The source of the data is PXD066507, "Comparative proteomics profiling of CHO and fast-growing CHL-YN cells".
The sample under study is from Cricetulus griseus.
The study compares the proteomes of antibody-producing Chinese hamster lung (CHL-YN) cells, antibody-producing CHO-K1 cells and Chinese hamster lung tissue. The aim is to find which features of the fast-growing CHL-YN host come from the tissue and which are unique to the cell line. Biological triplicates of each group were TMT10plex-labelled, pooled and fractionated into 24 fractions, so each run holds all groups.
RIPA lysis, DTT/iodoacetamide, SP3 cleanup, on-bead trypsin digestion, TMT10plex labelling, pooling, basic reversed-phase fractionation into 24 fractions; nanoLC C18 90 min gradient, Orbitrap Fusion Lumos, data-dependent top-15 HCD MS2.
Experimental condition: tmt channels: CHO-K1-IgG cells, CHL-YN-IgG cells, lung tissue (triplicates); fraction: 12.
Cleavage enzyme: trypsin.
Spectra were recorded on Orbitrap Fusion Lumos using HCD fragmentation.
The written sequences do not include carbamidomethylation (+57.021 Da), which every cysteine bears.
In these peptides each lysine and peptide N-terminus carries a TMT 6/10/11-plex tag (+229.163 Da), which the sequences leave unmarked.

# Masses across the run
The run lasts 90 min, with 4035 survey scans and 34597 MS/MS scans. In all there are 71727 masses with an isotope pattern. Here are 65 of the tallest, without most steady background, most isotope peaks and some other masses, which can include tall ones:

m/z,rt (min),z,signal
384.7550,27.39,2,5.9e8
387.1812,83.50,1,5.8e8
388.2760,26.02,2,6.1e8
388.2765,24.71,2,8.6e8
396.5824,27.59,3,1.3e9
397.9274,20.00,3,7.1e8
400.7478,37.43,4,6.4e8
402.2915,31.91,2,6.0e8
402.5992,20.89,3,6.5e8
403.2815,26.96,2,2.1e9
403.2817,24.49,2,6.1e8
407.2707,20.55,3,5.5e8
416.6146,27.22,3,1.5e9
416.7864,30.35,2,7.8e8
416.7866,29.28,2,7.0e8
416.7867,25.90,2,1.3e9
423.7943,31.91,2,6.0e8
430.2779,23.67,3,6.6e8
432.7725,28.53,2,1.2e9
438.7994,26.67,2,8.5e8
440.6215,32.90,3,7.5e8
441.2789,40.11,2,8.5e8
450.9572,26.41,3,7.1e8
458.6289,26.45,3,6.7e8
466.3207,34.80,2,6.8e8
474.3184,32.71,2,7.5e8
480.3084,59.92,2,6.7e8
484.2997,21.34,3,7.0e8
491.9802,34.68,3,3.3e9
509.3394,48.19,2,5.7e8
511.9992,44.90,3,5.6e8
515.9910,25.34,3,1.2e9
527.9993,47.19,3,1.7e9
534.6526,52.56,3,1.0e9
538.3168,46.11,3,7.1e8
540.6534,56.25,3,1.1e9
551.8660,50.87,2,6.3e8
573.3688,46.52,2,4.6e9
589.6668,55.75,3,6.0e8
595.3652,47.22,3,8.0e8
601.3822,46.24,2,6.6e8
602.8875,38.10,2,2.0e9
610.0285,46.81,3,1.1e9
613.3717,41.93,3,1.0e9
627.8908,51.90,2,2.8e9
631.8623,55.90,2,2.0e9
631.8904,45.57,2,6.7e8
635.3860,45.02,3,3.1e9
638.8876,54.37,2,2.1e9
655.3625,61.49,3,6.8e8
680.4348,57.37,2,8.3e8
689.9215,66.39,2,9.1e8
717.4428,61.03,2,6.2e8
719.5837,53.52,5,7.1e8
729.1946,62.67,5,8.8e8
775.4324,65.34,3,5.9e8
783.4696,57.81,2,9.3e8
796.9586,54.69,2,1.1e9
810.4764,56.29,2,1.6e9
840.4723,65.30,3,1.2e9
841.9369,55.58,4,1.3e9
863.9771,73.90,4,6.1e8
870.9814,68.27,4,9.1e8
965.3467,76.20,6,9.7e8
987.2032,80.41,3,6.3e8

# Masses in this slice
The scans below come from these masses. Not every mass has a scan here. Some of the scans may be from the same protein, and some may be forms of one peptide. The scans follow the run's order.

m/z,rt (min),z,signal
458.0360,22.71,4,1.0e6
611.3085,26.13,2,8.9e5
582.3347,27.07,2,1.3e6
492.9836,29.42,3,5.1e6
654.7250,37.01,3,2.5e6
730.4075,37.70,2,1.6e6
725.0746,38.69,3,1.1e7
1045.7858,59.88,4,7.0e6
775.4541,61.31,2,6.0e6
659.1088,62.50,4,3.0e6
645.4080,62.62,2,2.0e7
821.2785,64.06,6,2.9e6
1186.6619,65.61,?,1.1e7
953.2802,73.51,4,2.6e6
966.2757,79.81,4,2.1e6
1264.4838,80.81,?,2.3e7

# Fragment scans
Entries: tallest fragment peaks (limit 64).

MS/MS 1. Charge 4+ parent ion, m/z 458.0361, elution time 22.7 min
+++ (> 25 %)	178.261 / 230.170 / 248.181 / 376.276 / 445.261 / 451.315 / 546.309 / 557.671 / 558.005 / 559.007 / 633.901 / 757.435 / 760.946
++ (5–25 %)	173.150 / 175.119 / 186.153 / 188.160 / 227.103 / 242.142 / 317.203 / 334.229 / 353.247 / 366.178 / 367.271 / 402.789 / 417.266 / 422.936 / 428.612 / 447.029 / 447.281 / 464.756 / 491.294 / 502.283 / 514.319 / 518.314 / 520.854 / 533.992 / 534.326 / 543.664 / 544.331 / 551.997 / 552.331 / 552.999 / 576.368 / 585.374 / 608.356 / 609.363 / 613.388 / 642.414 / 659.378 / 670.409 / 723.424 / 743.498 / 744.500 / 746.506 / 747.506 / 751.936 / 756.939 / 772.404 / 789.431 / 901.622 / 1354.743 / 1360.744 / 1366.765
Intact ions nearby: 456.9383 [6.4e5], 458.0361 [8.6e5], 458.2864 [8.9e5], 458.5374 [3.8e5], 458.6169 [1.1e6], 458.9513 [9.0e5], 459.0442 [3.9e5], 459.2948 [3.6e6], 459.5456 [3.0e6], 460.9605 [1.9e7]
Interpreted peaks: y1 +K at 376.276, y2 2+ +K at 367.271, y3 2+ +A at 402.789, y4 +P at 901.622, y4 2+ at 451.315, y5 3+ +R at 353.247, y7 2+ +PE at 642.414, y7 3+ at 428.612, b1 +S at 317.203, b2 +Q at 445.261, b3 +T at 546.309, b5 +PE at 772.404, b6 2+ +R at 464.756, y5-NH3 2+ at 520.854, y6-NH3 2+ at 585.374, y7-NH3 2+ at 633.901, a2 at 417.266, a3 at 518.314, intact tag at 230.170
Proposed sequence: SQTPERPAKK
Match confidence: 0.99
Protein: Huntingtin-interacting protein 1 (I79_007259, G3HA18)

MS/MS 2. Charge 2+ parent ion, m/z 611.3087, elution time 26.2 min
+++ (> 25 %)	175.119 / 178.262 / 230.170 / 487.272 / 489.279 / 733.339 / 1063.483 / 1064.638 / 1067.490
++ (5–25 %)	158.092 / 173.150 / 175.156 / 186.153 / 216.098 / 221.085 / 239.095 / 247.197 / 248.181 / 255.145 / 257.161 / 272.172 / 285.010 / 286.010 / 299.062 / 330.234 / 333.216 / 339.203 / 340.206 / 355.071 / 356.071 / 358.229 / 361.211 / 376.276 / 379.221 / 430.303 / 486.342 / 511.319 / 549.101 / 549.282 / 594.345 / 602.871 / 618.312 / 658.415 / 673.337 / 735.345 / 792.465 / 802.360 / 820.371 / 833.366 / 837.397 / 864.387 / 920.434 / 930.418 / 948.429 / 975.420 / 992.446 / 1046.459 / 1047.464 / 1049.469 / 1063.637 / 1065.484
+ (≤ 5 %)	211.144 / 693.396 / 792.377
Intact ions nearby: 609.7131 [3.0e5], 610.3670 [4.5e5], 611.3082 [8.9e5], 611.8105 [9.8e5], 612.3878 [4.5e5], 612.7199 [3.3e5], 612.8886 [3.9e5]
Interpreted peaks: y1 +R at 175.119, y4 +SQV at 489.279, y6 +MD at 735.345, y7 +E at 864.387, b1 +Q at 358.229, b2 +E at 487.272, b3 +M at 618.312, b4 +D at 733.339, b5 +S at 820.371, b6 +Q at 948.429, y1-NH3 at 158.092, y2-NH3 at 257.161, b5-H2O at 802.360, b6-H2O at 930.418, a1 at 330.234, a5 at 792.377, a6 at 920.434, intact tag at 230.170
Proposed sequence: QEMDSQVR
Match confidence: 0.99
Protein: Huntingtin-interacting protein 1 (I79_007259, G3HA18)

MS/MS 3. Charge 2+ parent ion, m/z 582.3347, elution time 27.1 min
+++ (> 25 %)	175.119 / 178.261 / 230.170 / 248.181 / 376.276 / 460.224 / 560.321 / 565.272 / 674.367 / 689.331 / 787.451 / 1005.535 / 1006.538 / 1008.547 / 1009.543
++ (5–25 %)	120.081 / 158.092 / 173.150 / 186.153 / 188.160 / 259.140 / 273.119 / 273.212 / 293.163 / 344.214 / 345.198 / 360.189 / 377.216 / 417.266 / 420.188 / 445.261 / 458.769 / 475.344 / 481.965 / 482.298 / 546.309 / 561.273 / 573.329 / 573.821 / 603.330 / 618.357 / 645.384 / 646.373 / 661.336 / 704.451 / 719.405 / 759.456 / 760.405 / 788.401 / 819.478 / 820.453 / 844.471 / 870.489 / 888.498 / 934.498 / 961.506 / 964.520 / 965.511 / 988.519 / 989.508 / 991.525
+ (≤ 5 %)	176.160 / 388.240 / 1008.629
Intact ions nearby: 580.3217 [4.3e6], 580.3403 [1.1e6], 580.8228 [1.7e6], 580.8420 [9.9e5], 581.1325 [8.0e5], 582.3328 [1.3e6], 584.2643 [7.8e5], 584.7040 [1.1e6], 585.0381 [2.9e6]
Interpreted peaks: y1 +R at 175.119, y3 +TT at 377.216, y6 +GAL at 618.357, y7 +T at 719.405, y8 +T at 820.453, b1 +N at 344.214, b2 +T at 445.261, b3 +T at 546.309, b4 +G at 603.330, b5 +A at 674.367, b6 +L at 787.451, b7 +T at 888.498, y1-NH3 at 158.092, y2-NH3 at 259.140, y3-NH3 at 360.189, b7-H2O at 870.489, a2 at 417.266, a5 at 646.373, a6 at 759.456, p-H2O 2+ at 573.329, p-NH3 2+ at 573.821, intact tag at 230.170
Proposed sequence: NTTGALTTR
Match confidence: 0.99
Protein: ATP-dependent translocase ABCB1 (ABCB1, P21448)

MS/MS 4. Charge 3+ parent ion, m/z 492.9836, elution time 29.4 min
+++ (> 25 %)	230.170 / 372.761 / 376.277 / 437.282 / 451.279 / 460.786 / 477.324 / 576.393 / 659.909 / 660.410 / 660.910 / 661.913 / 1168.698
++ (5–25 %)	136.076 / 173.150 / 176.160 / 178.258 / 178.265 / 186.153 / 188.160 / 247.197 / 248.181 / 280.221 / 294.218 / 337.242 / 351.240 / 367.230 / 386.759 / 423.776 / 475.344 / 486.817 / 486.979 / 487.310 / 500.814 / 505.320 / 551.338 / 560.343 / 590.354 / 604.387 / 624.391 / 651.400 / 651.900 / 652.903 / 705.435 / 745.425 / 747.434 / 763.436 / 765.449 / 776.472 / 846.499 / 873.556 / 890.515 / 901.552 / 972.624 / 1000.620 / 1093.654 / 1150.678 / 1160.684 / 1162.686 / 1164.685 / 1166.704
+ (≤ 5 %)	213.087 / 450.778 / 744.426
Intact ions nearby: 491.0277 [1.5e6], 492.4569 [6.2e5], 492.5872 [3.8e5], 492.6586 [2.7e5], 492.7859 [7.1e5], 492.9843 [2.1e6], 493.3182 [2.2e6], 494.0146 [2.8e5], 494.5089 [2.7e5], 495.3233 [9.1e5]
Interpreted peaks: y1 +K at 376.277, y2 +T at 477.324, y3 +V at 576.393, y4 +E at 705.435, y5 +A at 776.472, y6 +N at 890.515, b1 2+ +K at 294.218, b2 2+ +N at 351.240, b3 2+ +A at 386.759, b4 +E at 901.552, b4 2+ at 451.279, b5 +V at 1000.620, b5 2+ at 500.814, b6 2+ +T at 551.338, a4 at 873.556, a5 at 972.624, p-H2O 3+ at 486.979, p-NH3 3+ at 487.310, intact tag at 230.170
Proposed sequence: KNAEVTK
Match confidence: 0.99
Protein: Huntingtin-interacting protein 1 (I79_007259, G3HA18)

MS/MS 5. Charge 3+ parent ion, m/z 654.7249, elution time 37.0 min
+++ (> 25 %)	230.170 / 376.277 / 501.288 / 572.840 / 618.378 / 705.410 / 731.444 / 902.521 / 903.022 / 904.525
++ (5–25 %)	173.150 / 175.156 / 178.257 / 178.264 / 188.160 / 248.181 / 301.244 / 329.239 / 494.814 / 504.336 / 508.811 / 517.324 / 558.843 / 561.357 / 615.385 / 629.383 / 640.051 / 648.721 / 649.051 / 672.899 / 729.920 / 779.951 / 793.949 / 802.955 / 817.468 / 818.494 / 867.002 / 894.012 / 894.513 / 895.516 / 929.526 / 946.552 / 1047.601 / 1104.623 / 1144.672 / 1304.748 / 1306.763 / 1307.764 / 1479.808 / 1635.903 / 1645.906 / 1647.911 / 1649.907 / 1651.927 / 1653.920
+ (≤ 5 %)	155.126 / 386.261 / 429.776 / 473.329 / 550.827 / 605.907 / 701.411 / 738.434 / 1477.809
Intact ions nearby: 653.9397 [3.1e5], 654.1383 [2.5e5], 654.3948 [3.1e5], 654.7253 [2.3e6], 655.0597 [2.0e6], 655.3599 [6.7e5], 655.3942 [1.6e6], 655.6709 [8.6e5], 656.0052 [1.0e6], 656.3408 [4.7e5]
Interpreted peaks: y1 +K at 376.277, y2 +Q at 504.336, y3 +G at 561.357, y4 +G at 618.378, y5 +S at 705.410, y6 +L at 818.494, y7 +Q at 946.552, y8 +T at 1047.601, y9 +G at 1104.623, y10 2+ +K at 731.444, y12 2+ +GD at 817.468, b1 +V at 329.239, b2 +G at 386.261, b3 +D at 501.288, b4 2+ +K at 429.776, b6 2+ +GT at 508.811, b7 +Q at 1144.672, b7 2+ at 572.840, b8 2+ +L at 629.383, b9 2+ +S at 672.899, b10 2+ +G at 701.411, b11 2+ +G at 729.920, b12 2+ +Q at 793.949, y7-NH3 at 929.526, y11-H2O 2+ at 779.951, a1 at 301.244, p-H2O 3+ at 648.721, p-NH3 3+ at 649.051, intact tag at 230.170
Proposed sequence: VGDKGTQLSGGQK
Match confidence: 0.99
Protein: ATP-dependent translocase ABCB1 (ABCB1, P21448) (or a close relative)

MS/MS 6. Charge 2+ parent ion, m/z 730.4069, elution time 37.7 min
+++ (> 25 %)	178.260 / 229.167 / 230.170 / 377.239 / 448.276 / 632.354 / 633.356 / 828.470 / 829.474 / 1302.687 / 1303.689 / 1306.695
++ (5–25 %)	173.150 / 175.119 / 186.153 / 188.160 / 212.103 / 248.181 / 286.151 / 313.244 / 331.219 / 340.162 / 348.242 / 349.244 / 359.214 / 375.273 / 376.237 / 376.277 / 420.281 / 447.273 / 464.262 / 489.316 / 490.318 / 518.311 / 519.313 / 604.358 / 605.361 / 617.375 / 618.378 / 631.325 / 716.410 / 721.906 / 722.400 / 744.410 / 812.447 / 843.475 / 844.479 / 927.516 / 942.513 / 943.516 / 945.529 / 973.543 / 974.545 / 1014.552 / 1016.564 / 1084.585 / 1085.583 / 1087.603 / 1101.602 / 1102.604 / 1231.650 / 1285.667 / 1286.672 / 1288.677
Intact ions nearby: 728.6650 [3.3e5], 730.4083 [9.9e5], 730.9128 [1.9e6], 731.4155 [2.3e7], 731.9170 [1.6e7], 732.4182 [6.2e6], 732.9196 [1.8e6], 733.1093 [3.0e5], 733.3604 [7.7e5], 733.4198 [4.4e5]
Interpreted peaks: y1 +R at 175.119, y7 at 716.410, y10 +GSL at 973.543, y11 +Q at 1101.602, b1 +E at 359.214, b4 +QGS at 631.325, b5 +L at 744.410, b6 +V at 843.475, y2-NH3 at 286.151, a1 at 331.219, intact tag at 230.170
Proposed sequence: EQGSLVTAAAQR
Match confidence: 0.99
Protein: Huntingtin-interacting protein 1 (I79_007259, G3HA18)

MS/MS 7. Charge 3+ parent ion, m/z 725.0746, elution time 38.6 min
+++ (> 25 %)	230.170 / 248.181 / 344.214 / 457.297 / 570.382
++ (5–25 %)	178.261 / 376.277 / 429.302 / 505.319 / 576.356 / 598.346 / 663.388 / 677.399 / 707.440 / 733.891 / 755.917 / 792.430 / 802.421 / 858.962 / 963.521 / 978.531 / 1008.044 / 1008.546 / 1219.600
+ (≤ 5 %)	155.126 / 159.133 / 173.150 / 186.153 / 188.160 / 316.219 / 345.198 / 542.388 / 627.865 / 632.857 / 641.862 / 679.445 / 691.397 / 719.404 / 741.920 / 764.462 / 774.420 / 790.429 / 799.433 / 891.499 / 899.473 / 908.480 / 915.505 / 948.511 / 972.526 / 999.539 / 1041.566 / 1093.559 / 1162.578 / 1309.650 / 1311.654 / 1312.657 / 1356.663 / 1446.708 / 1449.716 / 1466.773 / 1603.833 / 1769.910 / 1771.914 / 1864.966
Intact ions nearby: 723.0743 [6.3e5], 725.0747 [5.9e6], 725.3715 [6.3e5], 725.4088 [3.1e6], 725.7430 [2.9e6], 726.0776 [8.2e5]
Interpreted peaks: y1 +K at 376.277, y3 +EA at 576.356, y4 +S at 663.388, y12 at 1466.773, y12 2+ at 733.891, y13 +H at 1603.833, y13 2+ at 802.421, y14 2+ +L at 858.962, y15 2+ +V at 908.480, b2 +QV at 457.297, b3 +L at 570.382, b4 +H at 707.440, b12 2+ at 755.917, b13 2+ +S at 799.433, b15 2+ +EA at 899.473, y5-NH3 at 774.420, y9-NH3 at 1162.578, b13-H2O 2+ at 790.429, a2 at 429.302, a3 at 542.388, p-NH3 3+ at 719.404
Proposed sequence: QVLHSSLETSAQSEAK
Match confidence: 0.35
Protein: Huntingtin-interacting protein 1 (I79_007259, G3HA18), if the peptide is right

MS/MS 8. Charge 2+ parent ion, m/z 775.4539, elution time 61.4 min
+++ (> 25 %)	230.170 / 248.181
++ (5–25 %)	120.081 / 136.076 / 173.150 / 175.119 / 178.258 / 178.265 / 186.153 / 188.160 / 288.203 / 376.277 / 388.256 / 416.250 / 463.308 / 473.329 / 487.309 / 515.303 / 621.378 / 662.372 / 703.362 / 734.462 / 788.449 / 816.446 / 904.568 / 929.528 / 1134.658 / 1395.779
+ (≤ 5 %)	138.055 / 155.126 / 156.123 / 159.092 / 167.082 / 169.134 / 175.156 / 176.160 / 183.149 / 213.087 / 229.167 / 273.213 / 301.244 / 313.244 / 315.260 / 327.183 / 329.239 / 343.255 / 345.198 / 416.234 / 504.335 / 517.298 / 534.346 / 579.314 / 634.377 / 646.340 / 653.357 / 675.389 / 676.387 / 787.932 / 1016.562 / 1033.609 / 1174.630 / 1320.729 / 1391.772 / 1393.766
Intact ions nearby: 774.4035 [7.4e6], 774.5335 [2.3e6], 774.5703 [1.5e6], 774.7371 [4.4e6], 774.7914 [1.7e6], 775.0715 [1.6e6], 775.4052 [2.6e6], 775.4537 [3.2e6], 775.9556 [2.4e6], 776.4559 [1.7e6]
Interpreted peaks: y1 +K at 376.277, y2 +S at 463.308, y3 +A at 534.346, y4 +S at 621.378, y5 +I at 734.462, y7 +GL at 904.568, y8 +E at 1033.609, y9 +T at 1134.658, b1 +W at 416.250, b2 +T at 517.298, b3 +E at 646.340, b4 +G at 703.362, b5 +L at 816.446, b6 +I at 929.528, b7 +S at 1016.562, b9 +AS at 1174.630, a1 at 388.256, a5 at 788.449, immonium W at 159.092, intact tag at 230.170
Proposed sequence: WTEGLISASK
Match confidence: 0.99
Protein: Huntingtin-interacting protein 1 (I79_007259, G3HA18)

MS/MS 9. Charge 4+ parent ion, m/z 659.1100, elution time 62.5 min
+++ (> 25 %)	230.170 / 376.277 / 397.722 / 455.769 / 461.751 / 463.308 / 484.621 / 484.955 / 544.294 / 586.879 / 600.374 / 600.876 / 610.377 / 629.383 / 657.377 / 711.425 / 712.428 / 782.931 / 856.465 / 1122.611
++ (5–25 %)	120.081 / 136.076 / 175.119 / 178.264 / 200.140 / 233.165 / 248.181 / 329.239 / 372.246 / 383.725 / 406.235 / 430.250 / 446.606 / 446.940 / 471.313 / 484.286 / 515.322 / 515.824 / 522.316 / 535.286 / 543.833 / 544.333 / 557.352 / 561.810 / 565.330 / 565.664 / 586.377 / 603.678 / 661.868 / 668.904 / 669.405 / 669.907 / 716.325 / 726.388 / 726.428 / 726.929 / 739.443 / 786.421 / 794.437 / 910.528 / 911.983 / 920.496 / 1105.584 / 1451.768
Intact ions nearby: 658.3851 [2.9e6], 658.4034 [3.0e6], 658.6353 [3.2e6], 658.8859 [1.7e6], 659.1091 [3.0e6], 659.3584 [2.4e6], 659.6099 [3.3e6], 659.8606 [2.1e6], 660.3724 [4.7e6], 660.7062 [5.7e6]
Interpreted peaks: y1 +R at 175.119, y5 at 910.528, y5 2+ at 455.769, y7 +PD at 1122.611, y7 2+ at 561.810, y9 2+ +SL at 661.868, y10 +E at 1451.768, y10 2+ at 726.388, y11 2+ +I at 782.931, y12 2+ +F at 856.465, y13 2+ +Q at 920.496, b2 +EA at 430.250, b3 +N at 544.294, b4 +I at 657.377, b5 +H at 794.437, b5 2+ at 397.722, b6 2+ +Q at 461.751, b7 2+ +F at 535.286, y7-NH3 at 1105.584, y13-NH3 2+ at 911.983, a4 at 629.383, immonium F at 120.081, immonium Y at 136.076, intact tag at 230.170
Proposed sequence: EANIHQFIESLPDKYNTR
Match confidence: 0.99
Protein: ATP-dependent translocase ABCB1 (ABCB1, P21448) (or a close relative)

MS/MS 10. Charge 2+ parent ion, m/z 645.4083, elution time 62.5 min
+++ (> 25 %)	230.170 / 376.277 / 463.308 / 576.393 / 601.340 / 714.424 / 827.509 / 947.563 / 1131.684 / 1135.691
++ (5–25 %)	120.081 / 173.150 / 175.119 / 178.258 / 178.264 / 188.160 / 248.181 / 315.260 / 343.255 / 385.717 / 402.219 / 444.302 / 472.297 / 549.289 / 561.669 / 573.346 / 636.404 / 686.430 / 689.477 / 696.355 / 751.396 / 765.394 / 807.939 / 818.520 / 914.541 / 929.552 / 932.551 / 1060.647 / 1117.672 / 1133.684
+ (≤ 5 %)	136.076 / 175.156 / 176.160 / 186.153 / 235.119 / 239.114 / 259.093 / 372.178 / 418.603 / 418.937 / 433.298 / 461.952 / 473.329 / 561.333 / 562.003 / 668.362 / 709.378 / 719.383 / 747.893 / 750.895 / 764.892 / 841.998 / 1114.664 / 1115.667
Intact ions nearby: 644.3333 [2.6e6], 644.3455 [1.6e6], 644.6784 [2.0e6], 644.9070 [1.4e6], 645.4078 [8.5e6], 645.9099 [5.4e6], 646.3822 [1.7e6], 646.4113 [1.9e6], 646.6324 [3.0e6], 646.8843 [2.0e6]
Interpreted peaks: y1 +K at 376.277, y2 +S at 463.308, y3 +L at 576.393, y4 +I at 689.477, y5 +E at 818.520, y6 +E at 947.563, b1 +I at 343.255, b2 +E at 472.297, b3 +E at 601.340, b4 +I at 714.424, b5 +L at 827.509, b6 +S at 914.541, y6-H2O at 929.552, a1 at 315.260, a2 at 444.302, a3 at 573.346, a4 at 686.430, p-H2O 2+ at 636.404, internal-EE at 259.093, internal-EEI at 372.178, intact tag at 230.170
Proposed sequence: IEEILSK
Match confidence: 0.99
Protein: Huntingtin-interacting protein 1 (I79_007259, G3HA18)

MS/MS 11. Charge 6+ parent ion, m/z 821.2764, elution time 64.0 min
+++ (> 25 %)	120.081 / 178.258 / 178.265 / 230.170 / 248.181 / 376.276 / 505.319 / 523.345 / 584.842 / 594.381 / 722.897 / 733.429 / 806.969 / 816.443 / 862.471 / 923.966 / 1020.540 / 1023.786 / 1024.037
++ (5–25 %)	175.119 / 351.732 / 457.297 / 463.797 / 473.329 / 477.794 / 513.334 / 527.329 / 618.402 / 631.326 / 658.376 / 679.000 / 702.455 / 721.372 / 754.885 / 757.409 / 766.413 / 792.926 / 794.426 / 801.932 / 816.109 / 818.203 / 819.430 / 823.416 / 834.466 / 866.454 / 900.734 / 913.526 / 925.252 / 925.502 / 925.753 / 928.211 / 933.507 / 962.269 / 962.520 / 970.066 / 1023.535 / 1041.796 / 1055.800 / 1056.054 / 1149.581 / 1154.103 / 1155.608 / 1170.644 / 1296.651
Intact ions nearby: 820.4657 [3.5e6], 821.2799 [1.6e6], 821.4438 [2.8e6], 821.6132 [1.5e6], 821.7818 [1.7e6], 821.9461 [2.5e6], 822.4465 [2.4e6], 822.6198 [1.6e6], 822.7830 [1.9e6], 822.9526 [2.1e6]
Interpreted peaks: no ion series assigned
Proposed sequence: no peptide assigned
A peptide near this m/z would explain some peaks: KFGYVDFESAEDLEK, charge 3, m/z 822.11; its peaks: y1 at 376.276, y2 at 505.319, y3 at 618.402, y4 at 733.429, y5 at 862.471, y6 at 933.507, y7 at 1020.540, y8 at 1149.581, y9 at 1296.651

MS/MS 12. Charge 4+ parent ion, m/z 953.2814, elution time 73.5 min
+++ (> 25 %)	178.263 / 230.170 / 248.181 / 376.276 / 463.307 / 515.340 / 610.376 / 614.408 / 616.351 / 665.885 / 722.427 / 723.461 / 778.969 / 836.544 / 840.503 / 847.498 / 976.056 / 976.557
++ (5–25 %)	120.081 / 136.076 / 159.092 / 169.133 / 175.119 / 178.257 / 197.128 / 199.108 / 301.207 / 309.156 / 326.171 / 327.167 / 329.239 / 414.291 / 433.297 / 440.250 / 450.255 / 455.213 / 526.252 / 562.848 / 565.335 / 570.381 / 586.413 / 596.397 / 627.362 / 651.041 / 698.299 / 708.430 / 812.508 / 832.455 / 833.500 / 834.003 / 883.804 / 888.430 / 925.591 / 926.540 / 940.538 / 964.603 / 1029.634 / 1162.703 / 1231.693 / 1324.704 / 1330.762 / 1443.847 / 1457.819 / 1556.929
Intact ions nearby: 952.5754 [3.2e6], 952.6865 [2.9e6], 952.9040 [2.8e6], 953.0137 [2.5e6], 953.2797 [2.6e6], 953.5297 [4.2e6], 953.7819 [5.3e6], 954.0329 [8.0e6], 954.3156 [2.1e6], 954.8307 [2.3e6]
Interpreted peaks: y1 +K at 376.276, y2 +S at 463.307, y3 +F at 610.376, y4 +L at 723.461, y5 +I at 836.544, y6 +Q at 964.603, y8 +PT at 1162.703, b1 +V at 329.239, b5 at 1029.634, b7 +SD at 1231.693, b7 2+ at 616.351, b8 +V at 1330.762, b8 2+ at 665.885, b9 +L at 1443.847, b9 2+ at 722.427, b10 +L at 1556.929, b10 2+ at 778.969, b11 2+ +H at 847.498, b11 3+ at 565.335, b12 2+ +W at 940.538, b12 3+ at 627.362, b13 2+ +A at 976.056, b13 3+ at 651.041, b20 2+ at 1324.704, internal-PV-CO at 169.133, internal-PV at 197.128, internal-PT at 199.108, internal-PTQ-H2O at 309.156, internal-PVE at 326.171, internal-PTQ at 327.167, internal-PTQI at 440.250, internal-PVEE at 455.213, internal-PVEEA at 526.252, immonium F at 120.081, immonium W at 159.092, intact tag at 230.170, b13 2+ isotope at 976.557
Proposed sequence: VVEKDSDVLLHWAPVEEAGDPTQILFSK
Match confidence: 0.99
Protein: TBC1 domain family member 17 (I79_019298, G3I717)

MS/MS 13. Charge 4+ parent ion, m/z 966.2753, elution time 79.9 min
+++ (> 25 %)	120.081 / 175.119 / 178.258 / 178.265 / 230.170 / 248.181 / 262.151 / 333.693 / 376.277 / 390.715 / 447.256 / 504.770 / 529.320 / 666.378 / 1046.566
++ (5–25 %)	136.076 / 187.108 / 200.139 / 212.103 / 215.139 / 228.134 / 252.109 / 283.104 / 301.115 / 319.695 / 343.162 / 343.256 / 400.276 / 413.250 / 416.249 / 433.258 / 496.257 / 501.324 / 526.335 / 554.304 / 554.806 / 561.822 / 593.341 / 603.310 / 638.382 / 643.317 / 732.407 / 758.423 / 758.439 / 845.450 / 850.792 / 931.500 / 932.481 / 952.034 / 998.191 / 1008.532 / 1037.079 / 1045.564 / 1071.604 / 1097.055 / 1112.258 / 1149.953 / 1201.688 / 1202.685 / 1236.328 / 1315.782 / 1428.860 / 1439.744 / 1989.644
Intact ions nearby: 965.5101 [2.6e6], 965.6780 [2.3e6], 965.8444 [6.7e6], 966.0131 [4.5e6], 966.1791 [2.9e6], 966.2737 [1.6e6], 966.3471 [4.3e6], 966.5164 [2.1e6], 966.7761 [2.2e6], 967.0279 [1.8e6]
Interpreted peaks: y1 +R at 175.119, y5 at 593.341, b1 +W at 416.249, b4 +LTQ at 758.439, b7 +IAE at 1071.604, immonium F at 120.081, intact tag at 230.170
Proposed sequence: WLTQIAELEKEQGSLVTAAAQREEEFSALR
Match confidence: 0.60
Protein: Huntingtin-interacting protein 1 (I79_007259, G3HA18), if the peptide is right

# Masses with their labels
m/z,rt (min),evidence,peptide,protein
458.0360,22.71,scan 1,SQTPERPAKK,Huntingtin-interacting protein 1 (G3HA18)
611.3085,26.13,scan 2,QEMDSQVR,Huntingtin-interacting protein 1 (G3HA18)
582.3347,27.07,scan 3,NTTGALTTR,ABCB1
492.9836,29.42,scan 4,KNAEVTK,Huntingtin-interacting protein 1 (G3HA18)
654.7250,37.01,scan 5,VGDKGTQLSGGQK,ABCB1 (or a close relative)
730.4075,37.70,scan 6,EQGSLVTAAAQR,Huntingtin-interacting protein 1 (G3HA18)
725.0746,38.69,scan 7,QVLHSSLETSAQSEAK (only a guess),"Huntingtin-interacting protein 1 (G3HA18), if the peptide is right"
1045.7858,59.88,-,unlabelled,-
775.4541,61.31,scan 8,WTEGLISASK,Huntingtin-interacting protein 1 (G3HA18)
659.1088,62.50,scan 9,EANIHQFIESLPDKYNTR,ABCB1 (or a close relative)
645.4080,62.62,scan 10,IEEILSK,Huntingtin-interacting protein 1 (G3HA18)
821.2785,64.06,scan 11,unlabelled,-
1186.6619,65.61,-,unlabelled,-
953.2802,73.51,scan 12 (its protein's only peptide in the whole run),VVEKDSDVLLHWAPVEEAGDPTQILFSK,TBC1 domain family member 17 (G3I717) (rests on one peptide)
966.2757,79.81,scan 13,WLTQIAELEKEQGSLVTAAAQREEEFSALR (uncertain),"Huntingtin-interacting protein 1 (G3HA18), if the peptide is right"
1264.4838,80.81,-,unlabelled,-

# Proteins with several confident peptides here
- Scans 1, 2, 4, 6, 8 and 10: 6 peptides of Huntingtin-interacting protein 1 (I79_007259, G3HA18). These scans cover residues 532-538, 620-631, 852-858, 919-928, 1030-1037 and 1268-1277 of its 2050 residues. Scans 7 and 13 may belong here too.
- Scans 3, 5 and 9: 3 peptides of ATP-dependent translocase ABCB1 (ABCB1, P21448). These scans cover residues 806-814 and 1148-1178 of its 1276 residues. 2 of the peptides could also come from a close relative.